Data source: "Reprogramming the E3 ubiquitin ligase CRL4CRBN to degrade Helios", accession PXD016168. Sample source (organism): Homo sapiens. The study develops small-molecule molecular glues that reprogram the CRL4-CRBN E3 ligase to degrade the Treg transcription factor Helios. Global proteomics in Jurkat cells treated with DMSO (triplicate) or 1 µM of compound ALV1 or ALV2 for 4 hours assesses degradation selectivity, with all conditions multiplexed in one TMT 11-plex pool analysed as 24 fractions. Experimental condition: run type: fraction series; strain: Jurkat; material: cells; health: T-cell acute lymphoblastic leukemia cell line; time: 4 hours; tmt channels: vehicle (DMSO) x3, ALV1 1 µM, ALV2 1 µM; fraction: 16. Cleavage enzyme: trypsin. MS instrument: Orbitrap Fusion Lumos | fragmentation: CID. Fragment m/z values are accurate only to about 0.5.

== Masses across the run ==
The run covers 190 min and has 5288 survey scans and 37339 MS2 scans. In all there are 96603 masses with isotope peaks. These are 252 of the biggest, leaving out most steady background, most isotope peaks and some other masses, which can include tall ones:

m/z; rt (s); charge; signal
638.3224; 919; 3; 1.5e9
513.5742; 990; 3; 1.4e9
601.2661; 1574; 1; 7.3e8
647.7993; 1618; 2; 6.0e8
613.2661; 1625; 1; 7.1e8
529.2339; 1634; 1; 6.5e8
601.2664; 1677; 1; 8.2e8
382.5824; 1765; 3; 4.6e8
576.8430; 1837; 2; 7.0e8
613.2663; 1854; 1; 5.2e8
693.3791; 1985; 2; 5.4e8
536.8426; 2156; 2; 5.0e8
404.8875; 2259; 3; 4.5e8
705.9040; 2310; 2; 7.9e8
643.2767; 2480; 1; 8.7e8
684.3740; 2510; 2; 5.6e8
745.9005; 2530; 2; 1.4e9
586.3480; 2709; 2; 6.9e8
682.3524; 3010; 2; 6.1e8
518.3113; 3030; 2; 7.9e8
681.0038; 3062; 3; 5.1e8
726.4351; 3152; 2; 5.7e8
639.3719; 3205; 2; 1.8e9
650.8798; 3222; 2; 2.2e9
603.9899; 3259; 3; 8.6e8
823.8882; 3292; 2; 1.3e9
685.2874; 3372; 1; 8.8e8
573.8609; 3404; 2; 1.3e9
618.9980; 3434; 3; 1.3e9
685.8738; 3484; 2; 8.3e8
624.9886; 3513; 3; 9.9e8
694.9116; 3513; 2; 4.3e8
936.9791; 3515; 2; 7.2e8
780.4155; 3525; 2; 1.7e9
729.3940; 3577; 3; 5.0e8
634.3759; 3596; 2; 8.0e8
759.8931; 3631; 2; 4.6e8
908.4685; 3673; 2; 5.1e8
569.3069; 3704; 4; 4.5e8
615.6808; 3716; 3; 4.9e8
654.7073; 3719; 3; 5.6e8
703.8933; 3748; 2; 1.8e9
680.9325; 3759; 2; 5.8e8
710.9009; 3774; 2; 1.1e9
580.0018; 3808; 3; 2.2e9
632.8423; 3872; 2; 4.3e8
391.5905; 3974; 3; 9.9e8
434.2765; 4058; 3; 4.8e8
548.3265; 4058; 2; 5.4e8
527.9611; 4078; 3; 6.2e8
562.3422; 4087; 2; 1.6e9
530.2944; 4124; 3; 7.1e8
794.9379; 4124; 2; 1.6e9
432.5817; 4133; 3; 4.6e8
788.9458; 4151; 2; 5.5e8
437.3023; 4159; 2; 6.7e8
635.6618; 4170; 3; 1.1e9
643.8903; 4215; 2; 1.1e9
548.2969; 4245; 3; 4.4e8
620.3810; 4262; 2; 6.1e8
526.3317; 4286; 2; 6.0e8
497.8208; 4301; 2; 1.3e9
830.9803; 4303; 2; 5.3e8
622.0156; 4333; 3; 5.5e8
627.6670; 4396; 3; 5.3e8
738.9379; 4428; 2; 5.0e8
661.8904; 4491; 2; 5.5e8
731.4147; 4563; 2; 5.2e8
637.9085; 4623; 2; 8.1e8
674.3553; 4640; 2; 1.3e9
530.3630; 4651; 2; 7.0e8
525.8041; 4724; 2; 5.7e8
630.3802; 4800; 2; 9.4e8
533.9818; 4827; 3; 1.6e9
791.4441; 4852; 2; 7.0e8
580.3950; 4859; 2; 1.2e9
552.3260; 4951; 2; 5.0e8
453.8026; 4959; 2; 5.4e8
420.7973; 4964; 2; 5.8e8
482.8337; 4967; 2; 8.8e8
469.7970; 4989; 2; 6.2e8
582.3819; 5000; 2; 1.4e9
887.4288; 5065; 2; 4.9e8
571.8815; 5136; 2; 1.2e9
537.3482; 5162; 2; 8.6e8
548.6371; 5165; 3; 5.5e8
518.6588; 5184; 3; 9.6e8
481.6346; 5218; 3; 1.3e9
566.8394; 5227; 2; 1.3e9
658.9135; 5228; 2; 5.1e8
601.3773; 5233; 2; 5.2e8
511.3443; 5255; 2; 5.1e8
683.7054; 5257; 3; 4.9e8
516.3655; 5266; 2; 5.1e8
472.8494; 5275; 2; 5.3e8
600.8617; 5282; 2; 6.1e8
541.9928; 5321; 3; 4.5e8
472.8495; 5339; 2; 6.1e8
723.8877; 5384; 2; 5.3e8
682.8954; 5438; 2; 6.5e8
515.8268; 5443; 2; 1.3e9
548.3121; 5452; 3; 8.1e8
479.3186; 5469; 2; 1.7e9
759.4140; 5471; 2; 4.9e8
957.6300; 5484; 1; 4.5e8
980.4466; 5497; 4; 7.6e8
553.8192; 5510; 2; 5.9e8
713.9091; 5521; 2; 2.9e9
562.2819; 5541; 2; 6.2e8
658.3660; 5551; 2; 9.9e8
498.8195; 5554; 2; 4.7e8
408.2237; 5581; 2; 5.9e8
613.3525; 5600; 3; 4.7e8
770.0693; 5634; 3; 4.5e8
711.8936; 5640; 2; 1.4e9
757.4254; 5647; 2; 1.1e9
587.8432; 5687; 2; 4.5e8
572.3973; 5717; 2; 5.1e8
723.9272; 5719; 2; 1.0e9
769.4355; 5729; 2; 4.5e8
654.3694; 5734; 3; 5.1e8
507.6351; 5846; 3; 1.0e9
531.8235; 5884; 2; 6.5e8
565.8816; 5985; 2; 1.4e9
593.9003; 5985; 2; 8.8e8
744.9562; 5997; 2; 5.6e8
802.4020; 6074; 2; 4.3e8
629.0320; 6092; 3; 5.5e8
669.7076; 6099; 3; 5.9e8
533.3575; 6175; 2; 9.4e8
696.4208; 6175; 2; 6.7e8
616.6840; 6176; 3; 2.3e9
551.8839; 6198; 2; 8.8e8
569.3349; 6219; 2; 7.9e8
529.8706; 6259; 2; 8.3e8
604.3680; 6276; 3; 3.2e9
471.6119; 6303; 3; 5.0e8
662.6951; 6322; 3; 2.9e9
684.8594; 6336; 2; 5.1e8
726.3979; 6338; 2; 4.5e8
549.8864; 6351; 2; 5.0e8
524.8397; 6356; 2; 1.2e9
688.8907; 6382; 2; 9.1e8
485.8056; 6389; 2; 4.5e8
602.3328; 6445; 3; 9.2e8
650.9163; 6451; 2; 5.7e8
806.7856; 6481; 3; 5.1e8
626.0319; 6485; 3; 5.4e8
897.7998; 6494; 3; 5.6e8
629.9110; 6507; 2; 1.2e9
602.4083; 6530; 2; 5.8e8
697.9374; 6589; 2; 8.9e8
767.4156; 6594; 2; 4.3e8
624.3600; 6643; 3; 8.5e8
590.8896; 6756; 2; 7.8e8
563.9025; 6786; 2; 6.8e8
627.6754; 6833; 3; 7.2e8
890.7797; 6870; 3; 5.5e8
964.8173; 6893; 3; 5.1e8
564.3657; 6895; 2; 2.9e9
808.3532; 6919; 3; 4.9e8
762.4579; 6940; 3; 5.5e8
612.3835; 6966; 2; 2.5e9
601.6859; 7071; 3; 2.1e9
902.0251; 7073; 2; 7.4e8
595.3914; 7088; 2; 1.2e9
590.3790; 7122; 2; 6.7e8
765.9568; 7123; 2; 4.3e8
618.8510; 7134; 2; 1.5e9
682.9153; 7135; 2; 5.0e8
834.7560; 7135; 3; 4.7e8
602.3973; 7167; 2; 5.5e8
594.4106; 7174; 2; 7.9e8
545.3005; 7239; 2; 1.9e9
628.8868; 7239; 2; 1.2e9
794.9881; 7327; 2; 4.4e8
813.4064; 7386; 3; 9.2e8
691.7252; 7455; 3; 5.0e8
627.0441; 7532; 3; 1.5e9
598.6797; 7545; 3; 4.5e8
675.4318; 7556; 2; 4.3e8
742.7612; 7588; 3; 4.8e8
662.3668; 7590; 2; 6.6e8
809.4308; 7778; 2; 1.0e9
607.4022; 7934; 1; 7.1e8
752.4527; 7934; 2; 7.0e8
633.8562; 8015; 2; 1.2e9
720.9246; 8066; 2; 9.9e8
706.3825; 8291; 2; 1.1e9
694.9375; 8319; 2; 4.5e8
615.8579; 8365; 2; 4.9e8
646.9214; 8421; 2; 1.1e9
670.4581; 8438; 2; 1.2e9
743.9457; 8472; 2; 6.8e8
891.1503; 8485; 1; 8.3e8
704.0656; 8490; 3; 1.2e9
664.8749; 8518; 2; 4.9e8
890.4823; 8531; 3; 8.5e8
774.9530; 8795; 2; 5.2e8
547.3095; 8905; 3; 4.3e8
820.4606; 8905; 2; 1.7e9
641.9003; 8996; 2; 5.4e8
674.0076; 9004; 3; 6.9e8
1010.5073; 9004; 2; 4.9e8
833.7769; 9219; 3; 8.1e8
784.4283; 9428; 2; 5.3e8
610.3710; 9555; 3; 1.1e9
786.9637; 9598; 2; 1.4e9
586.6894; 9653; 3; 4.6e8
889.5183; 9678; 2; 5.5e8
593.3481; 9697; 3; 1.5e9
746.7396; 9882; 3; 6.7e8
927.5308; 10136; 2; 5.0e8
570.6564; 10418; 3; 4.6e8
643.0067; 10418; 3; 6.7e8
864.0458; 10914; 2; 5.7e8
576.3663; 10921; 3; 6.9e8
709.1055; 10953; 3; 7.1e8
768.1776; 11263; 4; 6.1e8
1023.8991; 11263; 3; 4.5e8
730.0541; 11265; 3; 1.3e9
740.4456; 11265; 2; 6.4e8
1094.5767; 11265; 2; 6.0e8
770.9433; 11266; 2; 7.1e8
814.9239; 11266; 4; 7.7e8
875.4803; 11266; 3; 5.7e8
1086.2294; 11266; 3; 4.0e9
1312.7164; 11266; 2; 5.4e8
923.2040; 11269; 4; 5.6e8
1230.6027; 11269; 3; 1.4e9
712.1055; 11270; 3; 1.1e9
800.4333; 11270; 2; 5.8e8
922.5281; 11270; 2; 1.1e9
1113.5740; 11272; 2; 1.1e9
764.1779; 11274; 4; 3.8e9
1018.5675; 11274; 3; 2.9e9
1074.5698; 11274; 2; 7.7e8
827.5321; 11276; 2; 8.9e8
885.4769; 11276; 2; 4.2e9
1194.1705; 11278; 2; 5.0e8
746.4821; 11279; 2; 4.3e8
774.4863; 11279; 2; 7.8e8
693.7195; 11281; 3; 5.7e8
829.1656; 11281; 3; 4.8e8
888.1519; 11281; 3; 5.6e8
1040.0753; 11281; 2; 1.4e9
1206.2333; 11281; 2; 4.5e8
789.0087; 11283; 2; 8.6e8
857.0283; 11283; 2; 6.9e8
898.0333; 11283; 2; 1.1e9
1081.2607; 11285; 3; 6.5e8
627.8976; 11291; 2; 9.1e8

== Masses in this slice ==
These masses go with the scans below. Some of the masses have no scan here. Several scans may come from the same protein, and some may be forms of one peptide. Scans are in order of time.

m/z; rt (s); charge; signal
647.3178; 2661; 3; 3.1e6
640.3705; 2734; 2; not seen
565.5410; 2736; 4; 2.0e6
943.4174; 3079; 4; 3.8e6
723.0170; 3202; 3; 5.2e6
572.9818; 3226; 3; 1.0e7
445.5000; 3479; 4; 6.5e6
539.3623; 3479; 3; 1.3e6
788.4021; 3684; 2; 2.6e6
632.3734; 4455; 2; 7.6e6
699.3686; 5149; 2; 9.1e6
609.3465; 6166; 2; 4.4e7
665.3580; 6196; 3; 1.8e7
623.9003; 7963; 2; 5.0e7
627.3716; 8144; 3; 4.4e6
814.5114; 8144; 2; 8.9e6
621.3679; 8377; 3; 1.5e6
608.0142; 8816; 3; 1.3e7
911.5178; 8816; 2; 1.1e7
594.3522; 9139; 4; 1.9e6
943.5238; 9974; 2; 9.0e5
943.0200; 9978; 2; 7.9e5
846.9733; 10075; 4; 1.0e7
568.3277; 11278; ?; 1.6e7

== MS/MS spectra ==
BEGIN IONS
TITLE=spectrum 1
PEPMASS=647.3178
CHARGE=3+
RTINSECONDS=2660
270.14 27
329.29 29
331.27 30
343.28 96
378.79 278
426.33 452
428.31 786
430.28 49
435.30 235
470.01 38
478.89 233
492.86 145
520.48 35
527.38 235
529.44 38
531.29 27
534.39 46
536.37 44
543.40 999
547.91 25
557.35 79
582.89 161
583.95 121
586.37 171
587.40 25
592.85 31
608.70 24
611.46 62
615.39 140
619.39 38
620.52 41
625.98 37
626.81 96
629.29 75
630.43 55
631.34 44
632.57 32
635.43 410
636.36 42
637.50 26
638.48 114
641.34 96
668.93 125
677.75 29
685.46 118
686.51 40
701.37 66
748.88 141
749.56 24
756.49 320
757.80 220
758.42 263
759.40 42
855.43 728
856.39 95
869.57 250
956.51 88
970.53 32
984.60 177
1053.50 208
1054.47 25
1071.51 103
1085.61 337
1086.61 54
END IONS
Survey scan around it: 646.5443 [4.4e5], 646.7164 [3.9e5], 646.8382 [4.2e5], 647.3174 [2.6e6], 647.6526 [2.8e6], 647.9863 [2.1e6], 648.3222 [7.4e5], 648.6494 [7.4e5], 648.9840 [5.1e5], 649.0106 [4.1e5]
Top candidate: [+229.1629]-TPEQALDTPGDC[+57.0215]PPGR, 0.99
Source protein: Endosomal/lysosomal proton channel TMEM175 (TMEM175, Q9BSA9)
Assignments:
329.29	y3
331.27	b1
343.28	b4(2+)
378.79	b5(2+)
426.33	y4
428.31	b2 or y8(2+)
435.30	b6(2+)
478.89	y9(2+)
492.86	b7(2+)
527.38	y10-H2O(2+)
529.44	a3
534.39	b8-H2O(2+)
536.37	y10(2+)
543.40	b8(2+)
557.35	b3
582.89	b9-H2O(2+)
586.37	y5
587.40	y5+i
592.85	y11(2+)
611.46	b10-H2O(2+)
619.39	y12-H2O(2+)
620.52	b10(2+)
641.34	prec-H2O(3+)
668.93	b11-H2O(2+)
685.46	b4
686.51	b4+i
701.37	y6
756.49	b5
757.80	b12(2+)
758.42	y7
759.40	y7+i
855.43	y8
856.39	y8+i
869.57	b6
956.51	y9
984.60	b7
1053.50	y10-H2O
1071.51	y10
1085.61	b8
1086.61	b8+i

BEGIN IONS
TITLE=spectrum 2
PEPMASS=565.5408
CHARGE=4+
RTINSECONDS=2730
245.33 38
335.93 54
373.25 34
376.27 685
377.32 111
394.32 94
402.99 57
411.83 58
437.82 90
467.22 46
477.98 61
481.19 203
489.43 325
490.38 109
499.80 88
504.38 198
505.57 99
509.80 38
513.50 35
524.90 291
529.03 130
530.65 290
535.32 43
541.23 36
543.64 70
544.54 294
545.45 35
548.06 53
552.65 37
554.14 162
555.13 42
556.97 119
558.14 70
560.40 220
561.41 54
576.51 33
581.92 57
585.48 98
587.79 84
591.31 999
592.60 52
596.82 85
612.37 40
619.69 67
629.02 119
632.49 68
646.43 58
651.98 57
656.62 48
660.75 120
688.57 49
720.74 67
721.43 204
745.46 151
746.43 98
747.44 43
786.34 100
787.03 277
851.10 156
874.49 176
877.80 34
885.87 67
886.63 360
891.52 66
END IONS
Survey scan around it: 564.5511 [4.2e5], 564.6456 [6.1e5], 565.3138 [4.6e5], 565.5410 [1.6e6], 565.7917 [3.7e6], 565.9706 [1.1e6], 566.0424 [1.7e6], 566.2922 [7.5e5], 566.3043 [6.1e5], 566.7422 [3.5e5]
Top candidate: [+229.1629]-QC[+57.0215]LDYHHQEMQALK[+229.1629], 0.85; or other, 0.15
Source protein: Putative EP400-like protein (EP400P1, Q6ZTU2)
Assignments:
376.27	y1
377.32	y1+i
481.19	b9(3+)
489.43	y2
490.38	y2+i
524.90	b10(3+)
560.40	y3
561.41	y3+i
591.31	b12(3+)
688.57	y4
786.34	b10(2+)
885.87	b12(2+)
891.52	b5-H2O

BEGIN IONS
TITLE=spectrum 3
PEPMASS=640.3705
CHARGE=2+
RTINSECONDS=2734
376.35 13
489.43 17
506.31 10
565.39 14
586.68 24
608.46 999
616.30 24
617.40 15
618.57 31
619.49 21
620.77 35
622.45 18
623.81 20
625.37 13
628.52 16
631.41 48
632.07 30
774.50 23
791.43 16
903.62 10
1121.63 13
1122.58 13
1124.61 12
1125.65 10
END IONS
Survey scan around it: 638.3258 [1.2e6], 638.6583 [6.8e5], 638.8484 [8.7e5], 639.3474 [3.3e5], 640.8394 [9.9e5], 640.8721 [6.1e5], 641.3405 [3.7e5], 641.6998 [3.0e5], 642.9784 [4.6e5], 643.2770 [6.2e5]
Top candidate: [+229.1629]-M[+15.9949]EGVELK[+229.1629], 0.55; or [+229.1629]-M[+15.9949]EDGLIK[+229.1629], 0.30
Source protein: BCL2/adenovirus E1B 19 kDa protein-interacting protein 2 (BNIP2, Q12982), if the peptide is right
Assignments for the leading candidate:
376.35	y1
489.43	y2
506.31	b2
618.57	y3
631.41	prec-H2O(2+)
774.50	y5
791.43	b5

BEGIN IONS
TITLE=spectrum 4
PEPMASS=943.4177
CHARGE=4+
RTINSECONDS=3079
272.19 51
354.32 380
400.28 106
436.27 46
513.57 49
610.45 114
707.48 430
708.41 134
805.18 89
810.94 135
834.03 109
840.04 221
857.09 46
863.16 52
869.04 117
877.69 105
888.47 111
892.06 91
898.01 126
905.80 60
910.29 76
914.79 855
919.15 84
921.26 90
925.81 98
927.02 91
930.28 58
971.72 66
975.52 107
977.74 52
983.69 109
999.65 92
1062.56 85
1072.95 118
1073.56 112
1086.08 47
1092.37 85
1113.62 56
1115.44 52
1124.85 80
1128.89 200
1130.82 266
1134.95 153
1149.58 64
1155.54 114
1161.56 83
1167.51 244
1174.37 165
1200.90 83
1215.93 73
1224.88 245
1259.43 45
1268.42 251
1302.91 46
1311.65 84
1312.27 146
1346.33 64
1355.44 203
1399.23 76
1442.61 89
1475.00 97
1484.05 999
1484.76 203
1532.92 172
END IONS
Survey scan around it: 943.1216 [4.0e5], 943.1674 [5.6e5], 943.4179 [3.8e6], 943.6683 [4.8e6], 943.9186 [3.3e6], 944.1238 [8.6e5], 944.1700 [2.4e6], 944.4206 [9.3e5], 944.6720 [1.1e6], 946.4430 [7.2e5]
Top candidate: [+229.1629]-LNSSSSSSSNSSNEREDFDSTSSSSST[+79.9663]PPLQPR, 0.75; or [+229.1629]-LNSSSSSSSNSSNEREDFDSTSSSSS[+79.9663]TPPLQPR, 0.15; or [+229.1629]-LNSSSSSSSNSSNEREDFDSTSSSS[+79.9663]STPPLQPR, 0.05
Source protein: Cullin-4B (CUL4B, Q13620)
Assignments for the leading candidate:
272.19	y2
354.32	y6(2+)
400.28	y3
513.57	y4
610.45	y5
707.48	y6
708.41	y6+i
877.69	b15(2+) or y8-H3PO4
888.47	y7
919.15	prec-H3PO4(4+)
975.52	y8
999.65	b17(2+)
1062.56	y9
1130.82	b19(2+)
1149.58	y10
1174.37	b20(2+)
1224.88	b21(2+)
1268.42	b22(2+)
1311.65	b23(2+)
1346.33	b24-H2O(2+)
1355.44	b24(2+)
1442.61	b26(2+)
1484.05	y27(2+) or b27-H3PO4(2+)
1532.92	b27(2+)

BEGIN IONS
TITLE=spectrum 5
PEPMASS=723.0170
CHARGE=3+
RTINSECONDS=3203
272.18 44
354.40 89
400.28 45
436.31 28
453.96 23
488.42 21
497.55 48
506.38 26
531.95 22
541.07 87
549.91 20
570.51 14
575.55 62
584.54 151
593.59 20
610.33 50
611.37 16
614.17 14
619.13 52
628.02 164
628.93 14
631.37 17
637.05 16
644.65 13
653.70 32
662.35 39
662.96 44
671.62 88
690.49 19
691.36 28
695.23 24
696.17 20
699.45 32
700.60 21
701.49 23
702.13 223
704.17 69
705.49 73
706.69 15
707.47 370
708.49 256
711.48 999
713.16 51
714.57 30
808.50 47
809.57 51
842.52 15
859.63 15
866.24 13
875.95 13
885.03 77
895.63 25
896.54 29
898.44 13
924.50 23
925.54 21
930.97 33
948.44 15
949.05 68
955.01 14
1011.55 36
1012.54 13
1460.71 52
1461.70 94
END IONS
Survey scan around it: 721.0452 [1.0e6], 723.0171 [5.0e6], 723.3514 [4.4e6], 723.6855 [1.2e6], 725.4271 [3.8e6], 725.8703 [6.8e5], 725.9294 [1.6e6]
Top candidate: [+229.1629]-EDFDSTSSSSSTPPLQPR, 0.90
Source protein: Cullin-4B (CUL4B, Q13620)
Assignments:
272.18	y2
354.40	y6(2+)
400.28	y3
584.54	b9-H2O(2+)
610.33	y5
611.37	y5+i
628.02	b10-H2O(2+)
671.62	b11-H2O(2+)
707.47	y6
808.50	y7
895.63	y8
924.50	b6
1011.55	b7
1012.54	b7+i
1460.71	b12

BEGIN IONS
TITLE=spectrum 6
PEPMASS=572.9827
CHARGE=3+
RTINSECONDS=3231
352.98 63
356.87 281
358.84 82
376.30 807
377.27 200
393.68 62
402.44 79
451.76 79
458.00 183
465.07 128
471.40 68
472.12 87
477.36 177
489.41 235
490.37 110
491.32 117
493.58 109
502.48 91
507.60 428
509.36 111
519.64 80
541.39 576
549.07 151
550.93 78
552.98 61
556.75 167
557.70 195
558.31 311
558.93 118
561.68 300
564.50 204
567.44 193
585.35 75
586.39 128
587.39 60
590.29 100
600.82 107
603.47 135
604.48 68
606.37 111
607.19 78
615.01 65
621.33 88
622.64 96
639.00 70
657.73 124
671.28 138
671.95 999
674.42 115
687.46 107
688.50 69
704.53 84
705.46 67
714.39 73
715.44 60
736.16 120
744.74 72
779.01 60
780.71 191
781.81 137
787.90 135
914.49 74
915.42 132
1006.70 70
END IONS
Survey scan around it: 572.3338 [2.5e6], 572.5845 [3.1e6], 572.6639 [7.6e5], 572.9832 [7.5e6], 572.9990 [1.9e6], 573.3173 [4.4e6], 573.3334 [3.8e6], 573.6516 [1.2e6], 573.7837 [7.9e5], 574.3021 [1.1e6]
Top candidate: TQQQVEAEVTNIK[+229.1629], 0.99
Source protein: COP9 signalosome complex subunit 7b (COPS7B, Q9H9Q2)
Assignments:
352.98	y4(2+)
376.30	y1
377.27	y1+i
402.44	y5(2+)
458.00	b8(2+) or y6-H2O(2+)
471.40	y2-H2O
489.41	y2
502.48	y7(2+)
507.60	b9(2+)
585.35	b5
586.39	y3-NH3
587.39	y3-NH3+i
603.47	y3
604.48	y3+i
615.01	b11(2+)
687.46	y4-NH3
704.53	y4
714.39	b6
744.74	y11(2+)
914.49	b8

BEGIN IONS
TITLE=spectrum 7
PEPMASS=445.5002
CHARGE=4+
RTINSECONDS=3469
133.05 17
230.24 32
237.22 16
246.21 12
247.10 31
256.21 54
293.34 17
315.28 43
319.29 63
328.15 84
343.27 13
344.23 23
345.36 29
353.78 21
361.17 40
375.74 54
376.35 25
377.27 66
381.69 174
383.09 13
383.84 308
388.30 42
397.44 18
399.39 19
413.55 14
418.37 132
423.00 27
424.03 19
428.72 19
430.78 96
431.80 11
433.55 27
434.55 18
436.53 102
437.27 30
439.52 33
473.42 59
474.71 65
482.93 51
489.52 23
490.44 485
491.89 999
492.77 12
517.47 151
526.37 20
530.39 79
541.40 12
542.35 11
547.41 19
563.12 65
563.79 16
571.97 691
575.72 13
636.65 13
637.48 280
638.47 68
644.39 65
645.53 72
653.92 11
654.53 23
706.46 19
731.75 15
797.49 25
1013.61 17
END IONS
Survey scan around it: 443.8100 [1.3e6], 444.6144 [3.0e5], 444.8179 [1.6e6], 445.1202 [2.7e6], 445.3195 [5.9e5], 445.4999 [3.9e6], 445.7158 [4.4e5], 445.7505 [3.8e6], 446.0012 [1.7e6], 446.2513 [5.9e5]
Top candidate: no peptide assigned

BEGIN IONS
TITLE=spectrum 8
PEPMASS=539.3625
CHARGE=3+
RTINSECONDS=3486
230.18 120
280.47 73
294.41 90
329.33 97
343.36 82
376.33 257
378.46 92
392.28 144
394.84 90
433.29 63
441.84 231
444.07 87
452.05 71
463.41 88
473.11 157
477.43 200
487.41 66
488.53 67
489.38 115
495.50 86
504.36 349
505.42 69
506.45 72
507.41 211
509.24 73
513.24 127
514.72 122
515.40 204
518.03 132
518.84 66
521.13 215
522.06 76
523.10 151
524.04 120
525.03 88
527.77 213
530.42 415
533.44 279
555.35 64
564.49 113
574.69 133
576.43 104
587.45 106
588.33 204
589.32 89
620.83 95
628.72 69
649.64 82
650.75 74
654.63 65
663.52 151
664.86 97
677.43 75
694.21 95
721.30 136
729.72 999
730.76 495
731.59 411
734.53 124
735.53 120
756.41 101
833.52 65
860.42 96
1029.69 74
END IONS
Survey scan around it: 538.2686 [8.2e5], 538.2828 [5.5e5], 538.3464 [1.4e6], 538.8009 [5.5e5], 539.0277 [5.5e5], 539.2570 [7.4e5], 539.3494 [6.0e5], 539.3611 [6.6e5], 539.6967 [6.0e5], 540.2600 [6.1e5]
Top candidate: [+229.1629]-K[+229.1629]PVVASSLK[+229.1629], 0.99
Source protein: Uncharacterized protein C2orf42 (C2orf42, Q9NWW7)
Assignments:
294.41	b1(2+)
376.33	y1
392.28	b3(2+)
441.84	b4(2+)
477.43	b5(2+)
489.38	y2
506.45	y8-H2O(2+)
515.40	y8(2+)
521.13	b6(2+)
533.44	prec-H2O(3+)
555.35	b7-H2O(2+)
564.49	b7(2+)
576.43	y3
587.45	b1
620.83	b8(2+)
663.52	y4
734.53	y5
833.52	y6
1029.69	y8

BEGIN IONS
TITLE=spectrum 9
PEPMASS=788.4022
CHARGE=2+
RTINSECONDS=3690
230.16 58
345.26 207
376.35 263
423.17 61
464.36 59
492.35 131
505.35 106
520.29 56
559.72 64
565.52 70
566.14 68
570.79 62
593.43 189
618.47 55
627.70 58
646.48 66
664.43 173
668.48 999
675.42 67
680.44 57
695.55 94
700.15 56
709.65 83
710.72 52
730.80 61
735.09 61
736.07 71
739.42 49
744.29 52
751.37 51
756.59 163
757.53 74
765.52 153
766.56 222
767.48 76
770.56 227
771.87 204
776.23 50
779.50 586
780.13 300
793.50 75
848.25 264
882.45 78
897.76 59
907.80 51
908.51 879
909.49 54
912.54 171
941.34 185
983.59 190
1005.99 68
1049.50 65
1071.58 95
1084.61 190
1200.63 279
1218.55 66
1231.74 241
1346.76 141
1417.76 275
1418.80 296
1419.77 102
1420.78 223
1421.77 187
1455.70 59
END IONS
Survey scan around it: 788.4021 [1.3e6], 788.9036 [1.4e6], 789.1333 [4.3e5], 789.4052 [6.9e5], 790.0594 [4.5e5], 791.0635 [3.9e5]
Top candidate: [+229.1629]-DFTAEDYEK[+229.1629], 0.99
Source protein: Inositol hexakisphosphate and diphosphoinositol-pentakisphosphate kinase 2 (PPIP5K2, O43314)
Assignments:
345.26	b1
376.35	y1
464.36	a2
492.35	b2
505.35	y2
565.52	a3
593.43	b3
646.48	b4-H2O
664.43	b4
668.48	y3
765.52	y4-H2O or a5
766.56	y4-NH3
767.48	y4-NH3+i
779.50	prec-H2O(2+)
793.50	b5
908.51	b6
909.49	b6+i
912.54	y5
983.59	y6
1071.58	b7
1084.61	y7
1200.63	b8
1231.74	y8

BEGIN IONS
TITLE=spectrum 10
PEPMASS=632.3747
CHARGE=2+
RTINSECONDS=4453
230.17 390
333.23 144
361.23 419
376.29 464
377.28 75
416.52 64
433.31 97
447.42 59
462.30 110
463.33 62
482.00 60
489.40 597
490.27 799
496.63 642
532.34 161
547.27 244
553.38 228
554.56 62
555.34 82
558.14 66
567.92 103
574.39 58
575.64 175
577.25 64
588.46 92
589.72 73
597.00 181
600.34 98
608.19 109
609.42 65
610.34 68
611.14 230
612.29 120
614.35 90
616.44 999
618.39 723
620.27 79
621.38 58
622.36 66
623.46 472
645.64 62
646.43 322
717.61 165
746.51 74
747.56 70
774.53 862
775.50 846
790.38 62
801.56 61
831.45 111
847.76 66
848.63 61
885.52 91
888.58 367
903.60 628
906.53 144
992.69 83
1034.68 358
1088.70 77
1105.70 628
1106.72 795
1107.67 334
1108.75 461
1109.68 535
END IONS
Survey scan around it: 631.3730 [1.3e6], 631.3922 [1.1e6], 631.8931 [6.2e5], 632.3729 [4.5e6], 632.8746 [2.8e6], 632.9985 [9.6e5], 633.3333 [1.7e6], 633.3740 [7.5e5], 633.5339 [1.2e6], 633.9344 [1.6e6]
Top candidate: [+229.1629]-MEGVELK[+229.1629], 0.99
Source protein: BCL2/adenovirus E1B 19 kDa protein-interacting protein 2 (BNIP2, Q12982)
Assignments:
333.23	a1
361.23	b1
376.29	y1
377.28	y1+i
462.30	a2
489.40	y2
490.27	b2
547.27	b3
600.34	y3-H2O
618.39	y3
623.46	prec-H2O(2+)
646.43	b4
717.61	y4
774.53	y5
885.52	y6-H2O
888.58	b6
903.60	y6

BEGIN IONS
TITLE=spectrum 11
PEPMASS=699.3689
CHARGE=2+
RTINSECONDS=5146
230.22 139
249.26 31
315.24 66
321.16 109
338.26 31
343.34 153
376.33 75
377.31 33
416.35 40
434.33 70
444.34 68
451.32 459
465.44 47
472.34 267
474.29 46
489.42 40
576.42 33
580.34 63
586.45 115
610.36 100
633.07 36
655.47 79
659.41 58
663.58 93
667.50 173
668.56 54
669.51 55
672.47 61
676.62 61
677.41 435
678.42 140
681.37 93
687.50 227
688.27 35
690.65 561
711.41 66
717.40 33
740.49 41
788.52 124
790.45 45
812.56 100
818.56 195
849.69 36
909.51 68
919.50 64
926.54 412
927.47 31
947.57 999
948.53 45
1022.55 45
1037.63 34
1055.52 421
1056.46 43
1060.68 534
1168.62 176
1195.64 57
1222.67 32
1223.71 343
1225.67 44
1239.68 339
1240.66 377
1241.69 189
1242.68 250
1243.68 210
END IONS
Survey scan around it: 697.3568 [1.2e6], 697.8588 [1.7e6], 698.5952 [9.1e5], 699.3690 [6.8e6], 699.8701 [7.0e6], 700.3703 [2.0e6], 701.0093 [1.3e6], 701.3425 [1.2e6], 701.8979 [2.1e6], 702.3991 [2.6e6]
Top candidate: [+229.1629]-LENTMELYR, 0.99
Source protein: Inositol hexakisphosphate and diphosphoinositol-pentakisphosphate kinase 2 (PPIP5K2, O43314)
Assignments:
321.16	y2-NH3
338.26	y2
343.34	b1
434.33	y3-NH3
444.34	a2
451.32	y3
472.34	b2
580.34	y4
586.45	b3
669.51	b4-H2O
687.50	b4
690.65	prec-H2O(2+)
711.41	y5
812.56	y6
818.56	b5
909.51	y7-NH3
926.54	y7
927.47	y7+i
947.57	b6
948.53	b6+i
1037.63	y8-H2O
1055.52	y8
1056.46	y8+i
1060.68	b7
1223.71	b8

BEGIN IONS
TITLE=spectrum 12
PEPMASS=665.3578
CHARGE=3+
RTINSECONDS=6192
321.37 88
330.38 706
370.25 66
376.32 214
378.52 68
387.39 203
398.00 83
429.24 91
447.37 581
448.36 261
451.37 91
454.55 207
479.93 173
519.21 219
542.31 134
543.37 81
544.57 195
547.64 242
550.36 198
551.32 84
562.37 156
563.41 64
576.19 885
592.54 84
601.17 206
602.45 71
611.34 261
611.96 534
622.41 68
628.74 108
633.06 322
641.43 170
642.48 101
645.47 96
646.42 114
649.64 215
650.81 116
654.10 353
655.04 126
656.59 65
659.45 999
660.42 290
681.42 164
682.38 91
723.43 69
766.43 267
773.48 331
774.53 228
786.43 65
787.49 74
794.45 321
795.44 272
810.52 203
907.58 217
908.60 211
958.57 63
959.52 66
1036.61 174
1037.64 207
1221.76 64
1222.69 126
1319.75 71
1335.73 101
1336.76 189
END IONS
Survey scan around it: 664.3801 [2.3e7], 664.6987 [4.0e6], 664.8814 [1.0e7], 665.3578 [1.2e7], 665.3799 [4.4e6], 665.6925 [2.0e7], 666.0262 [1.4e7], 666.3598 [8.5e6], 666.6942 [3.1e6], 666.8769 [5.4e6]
Top candidate: HEIAVMLLEGGANPDAK[+229.1629], 0.99
Source protein: 26S proteasome non-ATPase regulatory subunit 10 (PSMD10, O75832)
Assignments:
330.38	y4(2+)
376.32	y1
387.39	y5(2+)
398.00	b7(2+)
447.37	y2
451.37	y7(2+) or b4
454.55	b8(2+)
479.93	y8(2+)
519.21	b9(2+)
544.57	y9(2+)
547.64	b10(2+)
550.36	b5
551.32	b5+i
562.37	y3
563.41	y3+i
576.19	b11(2+)
601.17	y10(2+)
602.45	b12-H2O(2+)
611.34	b12(2+)
641.43	y4-H2O
659.45	y4
660.42	y4+i
681.42	b6
682.38	b6+i
773.48	y5
794.45	b7
907.58	b8
958.57	y8
1036.61	b9
1221.76	b12
1335.73	b13

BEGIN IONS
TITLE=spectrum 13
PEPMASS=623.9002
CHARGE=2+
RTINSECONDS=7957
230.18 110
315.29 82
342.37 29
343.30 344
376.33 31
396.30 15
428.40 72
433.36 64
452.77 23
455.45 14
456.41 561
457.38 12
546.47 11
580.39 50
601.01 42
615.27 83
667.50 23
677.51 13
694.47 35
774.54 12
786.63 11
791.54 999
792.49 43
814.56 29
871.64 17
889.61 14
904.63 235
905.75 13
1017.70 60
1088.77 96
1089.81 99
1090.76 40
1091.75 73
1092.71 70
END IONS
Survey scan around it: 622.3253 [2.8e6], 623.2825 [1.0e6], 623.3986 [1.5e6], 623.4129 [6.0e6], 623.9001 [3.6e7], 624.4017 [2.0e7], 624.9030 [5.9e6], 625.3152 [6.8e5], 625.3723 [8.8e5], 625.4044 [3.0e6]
Top candidate: [+229.1629]-LLPNFGK[+229.1629], 0.99
Source protein: AMP deaminase 3 (AMPD3, Q01432)
Assignments:
315.29	a1
343.30	b1
376.33	y1
428.40	a2
433.36	y2
452.77	y6(2+)
456.41	b2
457.38	b2+i
580.39	y3
615.27	prec-H2O(2+)
667.50	b4
694.47	y4
791.54	y5
792.49	y5+i
814.56	b5
871.64	b6
904.63	y6
905.75	y6+i

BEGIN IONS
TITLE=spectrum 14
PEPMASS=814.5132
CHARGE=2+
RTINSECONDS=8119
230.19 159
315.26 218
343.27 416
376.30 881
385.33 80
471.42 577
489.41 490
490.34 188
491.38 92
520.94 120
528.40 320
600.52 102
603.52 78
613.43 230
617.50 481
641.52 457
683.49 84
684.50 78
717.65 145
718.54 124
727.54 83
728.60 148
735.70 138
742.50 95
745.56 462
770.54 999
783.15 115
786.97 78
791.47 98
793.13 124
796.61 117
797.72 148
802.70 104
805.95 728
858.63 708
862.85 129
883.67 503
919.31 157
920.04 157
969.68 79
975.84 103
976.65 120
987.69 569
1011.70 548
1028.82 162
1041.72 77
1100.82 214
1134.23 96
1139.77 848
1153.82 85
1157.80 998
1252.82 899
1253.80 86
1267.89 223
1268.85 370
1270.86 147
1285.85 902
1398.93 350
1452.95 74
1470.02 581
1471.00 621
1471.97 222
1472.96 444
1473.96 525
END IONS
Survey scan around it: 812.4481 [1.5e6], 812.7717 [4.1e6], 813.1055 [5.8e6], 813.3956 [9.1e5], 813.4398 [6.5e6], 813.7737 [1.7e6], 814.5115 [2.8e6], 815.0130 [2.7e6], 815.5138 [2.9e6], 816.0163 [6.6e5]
Top candidate: [+229.1629]-IQGLELQQIK[+229.1629], 0.99
Source protein: PX domain-containing protein kinase-like protein (PXK, Q7Z7A4)
Assignments:
315.26	a1
343.27	b1
376.30	y1
471.42	b2
489.41	y2
490.34	y2+i
528.40	b3
600.52	y3-NH3
613.43	a4
617.50	y3
641.52	b4
727.54	y4-H2O
728.60	y4-NH3
742.50	a5
745.56	y4
770.54	b5
805.95	prec-H2O(2+)
858.63	y5
883.67	b6
969.68	y6-H2O
987.69	y6
1011.70	b7
1100.82	y7
1139.77	b8
1157.80	y8
1252.82	b9
1253.80	b9+i
1267.89	y9-H2O
1285.85	y9

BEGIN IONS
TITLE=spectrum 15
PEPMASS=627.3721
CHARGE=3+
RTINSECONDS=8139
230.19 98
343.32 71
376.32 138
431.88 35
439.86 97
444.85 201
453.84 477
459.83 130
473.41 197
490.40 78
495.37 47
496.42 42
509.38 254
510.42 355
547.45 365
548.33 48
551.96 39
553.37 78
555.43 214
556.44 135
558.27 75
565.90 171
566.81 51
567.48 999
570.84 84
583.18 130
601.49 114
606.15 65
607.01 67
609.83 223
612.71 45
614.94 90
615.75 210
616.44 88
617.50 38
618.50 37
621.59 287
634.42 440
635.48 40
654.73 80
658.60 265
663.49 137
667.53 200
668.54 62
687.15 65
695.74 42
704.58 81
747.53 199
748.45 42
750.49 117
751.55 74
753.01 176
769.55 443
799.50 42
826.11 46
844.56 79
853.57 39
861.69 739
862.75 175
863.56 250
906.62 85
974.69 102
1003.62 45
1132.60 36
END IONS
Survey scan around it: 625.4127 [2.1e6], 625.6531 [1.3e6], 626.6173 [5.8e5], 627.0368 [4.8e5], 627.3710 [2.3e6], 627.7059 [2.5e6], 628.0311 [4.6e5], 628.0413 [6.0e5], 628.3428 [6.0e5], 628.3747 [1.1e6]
Top candidate: [+229.1629]-LPN[+0.9840]LTHLNLSGNK[+229.1629], 0.98
Source protein: Acidic leucine-rich nuclear phosphoprotein 32 family member B (ANP32B, Q92688)
Assignments:
343.32	b1
376.32	y1
444.85	b6-H2O(2+)
453.84	b6(2+)
473.41	y2-NH3
490.40	y2
510.42	b7(2+)
547.45	y3
548.33	y3+i
555.43	b3
567.48	b8(2+)
607.01	y9(2+)
614.94	b9-H2O(2+)
616.44	y4-H2O
621.59	prec-H2O(3+)
634.42	y4
635.48	y4+i
658.60	b10-H2O(2+)
663.49	y10(2+)
667.53	b10(2+)
668.54	b4
687.15	b11-H2O(2+)
747.53	y5
748.45	y5+i
753.01	b12(2+)
769.55	b5 or y12(2+)
844.56	y6-NH3
861.69	y6
862.75	y6+i
906.62	b6
974.69	y7

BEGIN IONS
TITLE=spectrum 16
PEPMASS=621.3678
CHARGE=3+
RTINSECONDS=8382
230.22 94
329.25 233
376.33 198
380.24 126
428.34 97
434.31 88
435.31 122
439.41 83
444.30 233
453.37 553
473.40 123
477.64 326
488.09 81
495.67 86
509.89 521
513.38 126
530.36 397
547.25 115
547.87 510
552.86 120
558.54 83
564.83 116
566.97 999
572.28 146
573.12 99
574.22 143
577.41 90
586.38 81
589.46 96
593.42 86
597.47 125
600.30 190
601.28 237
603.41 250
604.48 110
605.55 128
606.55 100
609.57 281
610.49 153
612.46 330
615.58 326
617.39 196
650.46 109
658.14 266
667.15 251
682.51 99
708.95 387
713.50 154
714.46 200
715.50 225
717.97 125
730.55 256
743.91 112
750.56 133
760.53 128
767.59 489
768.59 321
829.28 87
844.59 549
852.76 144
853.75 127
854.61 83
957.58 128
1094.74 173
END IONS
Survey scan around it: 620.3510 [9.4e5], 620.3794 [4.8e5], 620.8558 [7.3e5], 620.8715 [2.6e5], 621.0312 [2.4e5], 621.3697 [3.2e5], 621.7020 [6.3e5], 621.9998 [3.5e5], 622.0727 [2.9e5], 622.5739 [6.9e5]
Against scan 15, this peptide measures about 18.01 Da lighter. Recurring here: that scan's b6(2+), b10(2+) and y1. Moved by the same mass, divided by the ion's charge: that scan's b12(2+) to 743.91.
Top candidate: [+229.1629]-LPNLTHLNLSGN[-17.0265]K[+229.1629], 0.75; or other, 0.25
Source protein: Acidic leucine-rich nuclear phosphoprotein 32 family member B (ANP32B, Q92688), if the peptide is right
Assignments:
376.33	y1
453.37	b6(2+)
473.40	y2
509.89	b7(2+)
513.38	y3-NH3
530.36	y3
547.87	y8(2+)
566.97	b8(2+)
615.58	prec-H2O(3+)
617.39	y4
650.46	b4-NH3
667.15	b10(2+)
730.55	y5
743.91	b12(2+)
750.56	b5-H2O
760.53	y12(2+)
844.59	y6
957.58	y7
1094.74	y8

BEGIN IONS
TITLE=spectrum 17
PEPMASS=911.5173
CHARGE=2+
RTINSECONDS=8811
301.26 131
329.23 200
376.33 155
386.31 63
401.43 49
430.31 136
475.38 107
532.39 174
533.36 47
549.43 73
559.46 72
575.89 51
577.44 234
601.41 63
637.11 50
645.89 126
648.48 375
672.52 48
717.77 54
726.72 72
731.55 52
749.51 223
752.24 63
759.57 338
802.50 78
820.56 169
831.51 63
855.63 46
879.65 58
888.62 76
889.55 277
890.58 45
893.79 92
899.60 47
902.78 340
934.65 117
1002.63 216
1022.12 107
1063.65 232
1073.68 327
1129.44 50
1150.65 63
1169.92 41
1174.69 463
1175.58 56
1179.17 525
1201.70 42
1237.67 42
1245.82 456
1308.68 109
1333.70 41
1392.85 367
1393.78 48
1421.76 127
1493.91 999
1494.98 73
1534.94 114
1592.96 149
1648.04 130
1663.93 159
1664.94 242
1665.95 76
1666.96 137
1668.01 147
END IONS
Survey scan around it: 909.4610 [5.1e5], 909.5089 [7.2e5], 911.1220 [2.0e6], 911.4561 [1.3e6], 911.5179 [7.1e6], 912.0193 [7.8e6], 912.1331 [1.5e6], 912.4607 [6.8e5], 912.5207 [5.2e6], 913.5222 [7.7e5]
Top candidate: [+229.1629]-VTFATANESSALLIR, 0.99
Source protein: PX domain-containing protein kinase-like protein (PXK, Q7Z7A4)
Assignments:
301.26	a1
329.23	b1
401.43	y3
430.31	b2
549.43	a3
559.46	b3-H2O
577.44	b3
648.48	b4
672.52	y6
731.55	b5-H2O
749.51	b5
759.57	y7
802.50	b6-H2O
820.56	b6
888.62	y8
902.78	prec-H2O(2+)
934.65	b7
1002.63	y9
1063.65	b8
1073.68	y10
1150.65	b9
1174.69	y11
1175.58	y11+i
1237.67	b10
1245.82	y12
1308.68	b11
1392.85	y13
1393.78	y13+i
1421.76	b12
1493.91	y14
1494.98	y14+i
1534.94	b13
1648.04	b14

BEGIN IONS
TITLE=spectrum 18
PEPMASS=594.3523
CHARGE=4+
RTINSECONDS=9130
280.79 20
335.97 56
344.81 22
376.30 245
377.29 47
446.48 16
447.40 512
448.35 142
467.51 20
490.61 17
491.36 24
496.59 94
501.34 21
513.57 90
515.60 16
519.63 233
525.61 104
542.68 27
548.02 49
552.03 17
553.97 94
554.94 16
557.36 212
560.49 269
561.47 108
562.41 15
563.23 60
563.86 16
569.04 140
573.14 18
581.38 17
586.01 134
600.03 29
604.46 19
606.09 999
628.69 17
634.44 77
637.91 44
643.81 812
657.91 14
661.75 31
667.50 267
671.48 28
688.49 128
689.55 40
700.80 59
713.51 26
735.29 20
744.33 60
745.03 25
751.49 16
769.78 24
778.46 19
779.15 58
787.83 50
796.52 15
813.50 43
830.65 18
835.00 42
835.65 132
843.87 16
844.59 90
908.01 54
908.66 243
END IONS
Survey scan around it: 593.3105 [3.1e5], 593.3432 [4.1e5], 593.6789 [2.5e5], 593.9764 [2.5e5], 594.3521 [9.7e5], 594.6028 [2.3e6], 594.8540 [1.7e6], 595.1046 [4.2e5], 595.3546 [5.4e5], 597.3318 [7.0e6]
Top candidate: [+229.1629]-LLQEAHDLHLSSLQLAK[+229.1629], 0.99
Source protein: Amyloid protein-binding protein 2 (APPBP2, Q92624)
Assignments:
344.81	y4(2+)
376.30	y1
377.29	y1+i
447.40	y2
448.35	y2+i
496.59	b11(3+)
560.49	y3
561.47	y3+i
606.09	b14(3+)
643.81	b9(2+) or b15(3+)
671.48	y4-NH3
688.49	y4
689.55	y4+i
713.51	b4
908.01	b14(2+)

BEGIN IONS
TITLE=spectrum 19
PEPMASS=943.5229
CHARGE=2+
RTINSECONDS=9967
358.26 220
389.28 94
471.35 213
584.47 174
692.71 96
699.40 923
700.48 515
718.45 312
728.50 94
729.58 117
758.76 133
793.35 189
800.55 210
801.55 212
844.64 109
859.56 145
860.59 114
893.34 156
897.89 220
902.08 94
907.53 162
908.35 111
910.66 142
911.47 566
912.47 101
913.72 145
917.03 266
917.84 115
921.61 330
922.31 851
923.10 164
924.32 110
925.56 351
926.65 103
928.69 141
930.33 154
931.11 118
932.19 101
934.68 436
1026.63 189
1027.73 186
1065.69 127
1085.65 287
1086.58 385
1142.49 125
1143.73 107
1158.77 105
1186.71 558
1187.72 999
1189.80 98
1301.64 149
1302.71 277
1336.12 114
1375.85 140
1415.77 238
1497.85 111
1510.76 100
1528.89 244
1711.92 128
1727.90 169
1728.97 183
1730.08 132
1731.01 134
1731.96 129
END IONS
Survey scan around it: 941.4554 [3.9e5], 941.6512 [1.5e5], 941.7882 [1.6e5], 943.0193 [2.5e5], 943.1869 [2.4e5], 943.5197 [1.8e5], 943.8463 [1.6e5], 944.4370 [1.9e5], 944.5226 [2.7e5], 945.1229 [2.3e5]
Top candidate: [+229.1629]-QILDTPEMPLEITR at M+1, 0.99
Source protein: Uncharacterized protein C2orf42 (C2orf42, Q9NWW7)
Assignments:
358.26	b1
389.28	y3
471.35	b2
584.47	b3
699.40	b4
700.48	b4+i
728.50	y6
800.55	b5
859.56	y7
1026.63	b7
1085.65	y9
1186.71	y10
1301.64	y11

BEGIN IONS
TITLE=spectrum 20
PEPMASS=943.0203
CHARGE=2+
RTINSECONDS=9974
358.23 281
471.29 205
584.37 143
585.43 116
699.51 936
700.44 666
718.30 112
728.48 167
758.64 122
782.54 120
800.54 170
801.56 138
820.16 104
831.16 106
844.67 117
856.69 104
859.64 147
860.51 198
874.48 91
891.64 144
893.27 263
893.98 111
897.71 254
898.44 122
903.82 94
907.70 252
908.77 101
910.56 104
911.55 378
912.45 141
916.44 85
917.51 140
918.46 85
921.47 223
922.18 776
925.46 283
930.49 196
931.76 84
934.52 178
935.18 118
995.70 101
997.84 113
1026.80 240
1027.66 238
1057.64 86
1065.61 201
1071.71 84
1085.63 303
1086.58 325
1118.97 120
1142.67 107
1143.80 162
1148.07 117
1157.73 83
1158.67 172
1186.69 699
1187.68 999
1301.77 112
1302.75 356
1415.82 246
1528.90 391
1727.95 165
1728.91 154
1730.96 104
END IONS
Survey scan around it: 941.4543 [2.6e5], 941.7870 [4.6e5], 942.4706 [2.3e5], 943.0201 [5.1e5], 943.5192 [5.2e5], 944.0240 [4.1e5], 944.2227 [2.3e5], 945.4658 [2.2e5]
Top candidate: [+229.1629]-QILDTPEMPLEITR, 0.99
Source protein: Uncharacterized protein C2orf42 (C2orf42, Q9NWW7)
Assignments:
358.23	b1
471.29	b2
584.37	b3
699.51	b4
728.48	y6
782.54	b5-H2O
800.54	b5
859.64	y7
897.71	b6
1026.80	b7
1085.63	y9
1157.73	b8
1186.69	y10
1301.77	y11

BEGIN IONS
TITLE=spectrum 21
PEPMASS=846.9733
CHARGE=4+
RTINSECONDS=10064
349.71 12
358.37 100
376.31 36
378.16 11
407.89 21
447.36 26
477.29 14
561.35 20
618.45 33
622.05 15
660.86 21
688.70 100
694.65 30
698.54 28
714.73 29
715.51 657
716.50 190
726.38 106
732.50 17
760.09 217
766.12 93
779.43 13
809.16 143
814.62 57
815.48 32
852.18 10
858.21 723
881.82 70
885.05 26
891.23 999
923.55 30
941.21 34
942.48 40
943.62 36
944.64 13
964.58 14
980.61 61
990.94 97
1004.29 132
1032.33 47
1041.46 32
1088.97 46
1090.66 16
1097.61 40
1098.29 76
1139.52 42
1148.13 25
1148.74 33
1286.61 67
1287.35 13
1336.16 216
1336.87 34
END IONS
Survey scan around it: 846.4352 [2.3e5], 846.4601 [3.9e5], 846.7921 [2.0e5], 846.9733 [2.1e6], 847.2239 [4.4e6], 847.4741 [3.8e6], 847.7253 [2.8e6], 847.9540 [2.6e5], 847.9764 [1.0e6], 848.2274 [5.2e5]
Top candidate: [+229.1629]-LQHVPGTQPHLDQSIVTITFEVPGNAK[+229.1629], 0.99
Source protein: Zinc-regulated GTPase metalloprotein activator 1E (ZNG1E, Q5RIA9) (or a close relative)
Assignments:
358.37	y1-H2O or y5(2+)
376.31	y1
407.89	y6(2+)
447.36	y2
618.45	y4
688.70	b17-H2O(3+)
698.54	y5-NH3
715.51	y5
716.50	y5+i
726.38	b18-H2O(3+)
760.09	y19-H2O(3+) or b19-H2O(3+)
766.12	y19(3+) or b19(3+)
814.62	y6
815.48	y6+i
858.21	b21(3+)
891.23	b22(3+)
941.21	b15(2+)
990.94	b16(2+)
1004.29	b26(3+)
1032.33	b17-H2O(2+)
1041.46	b17(2+)
1097.61	b18(2+)
1336.16	b22(2+)

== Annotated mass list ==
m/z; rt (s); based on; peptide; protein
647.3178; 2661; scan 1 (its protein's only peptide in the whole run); [+229.1629]-TPEQALDTPGDC[+57.0215]PPGR; TMEM175 (rests on one peptide)
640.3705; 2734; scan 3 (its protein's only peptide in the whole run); [+229.1629]-M[+15.9949]EGVELK[+229.1629] (uncertain); BNIP2, if the peptide is right (rests on one peptide)
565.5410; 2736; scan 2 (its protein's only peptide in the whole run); [+229.1629]-QC[+57.0215]LDYHHQEMQALK[+229.1629]; EP400P1 (rests on one peptide)
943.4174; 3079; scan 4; [+229.1629]-LNSSSSSSSNSSNEREDFDSTSSSSST[+79.9663]PPLQPR (site uncertain); CUL4B
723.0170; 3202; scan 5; [+229.1629]-EDFDSTSSSSSTPPLQPR; CUL4B
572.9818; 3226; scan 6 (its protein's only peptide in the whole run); TQQQVEAEVTNIK[+229.1629]; COPS7B (rests on one peptide)
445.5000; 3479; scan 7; unlabelled; -
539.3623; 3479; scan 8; [+229.1629]-K[+229.1629]PVVASSLK[+229.1629]; C2orf42
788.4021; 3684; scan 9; [+229.1629]-DFTAEDYEK[+229.1629]; PPIP5K2
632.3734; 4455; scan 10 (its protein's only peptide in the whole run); [+229.1629]-MEGVELK[+229.1629]; BNIP2 (rests on one peptide)
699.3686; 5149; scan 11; [+229.1629]-LENTMELYR; PPIP5K2
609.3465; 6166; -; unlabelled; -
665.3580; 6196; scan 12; HEIAVMLLEGGANPDAK[+229.1629]; PSMD10
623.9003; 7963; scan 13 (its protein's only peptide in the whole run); [+229.1629]-LLPNFGK[+229.1629]; AMPD3 (rests on one peptide)
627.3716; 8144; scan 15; [+229.1629]-LPN[+0.9840]LTHLNLSGNK[+229.1629]; ANP32B
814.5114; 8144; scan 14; [+229.1629]-IQGLELQQIK[+229.1629]; PXK
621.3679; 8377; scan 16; [+229.1629]-LPNLTHLNLSGN[-17.0265]K[+229.1629] (uncertain); ANP32B, if the peptide is right
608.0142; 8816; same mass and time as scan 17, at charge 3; [+229.1629]-VTFATANESSALLIR; PXK
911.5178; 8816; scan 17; [+229.1629]-VTFATANESSALLIR; PXK
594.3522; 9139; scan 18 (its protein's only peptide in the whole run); [+229.1629]-LLQEAHDLHLSSLQLAK[+229.1629]; APPBP2 (rests on one peptide)
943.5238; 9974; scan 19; [+229.1629]-QILDTPEMPLEITR at M+1; C2orf42
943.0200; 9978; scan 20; [+229.1629]-QILDTPEMPLEITR; C2orf42
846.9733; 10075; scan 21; [+229.1629]-LQHVPGTQPHLDQSIVTITFEVPGNAK[+229.1629]; ZNG1E (or a close relative)
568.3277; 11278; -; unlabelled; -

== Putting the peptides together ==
- Scans 4 and 5: 2 peptides of Cullin-4B (CUL4B, Q13620). These scans cover residues 59-91 of its 913 residues.
- Scans 8, 19 and 20: 2 peptides of Uncharacterized protein C2orf42 (C2orf42, Q9NWW7). These scans cover residues 336-344 and 445-458 of its 574 residues.
- Scans 9 and 11: 2 peptides of Inositol hexakisphosphate and diphosphoinositol-pentakisphosphate kinase 2 (PPIP5K2, O43314). These scans cover residues 632-640 and 742-750 of its 1243 residues.
- Scans 14 and 17: 2 peptides of PX domain-containing protein kinase-like protein (PXK, Q7Z7A4). These scans cover residues 212-226 and 257-266 of its 578 residues.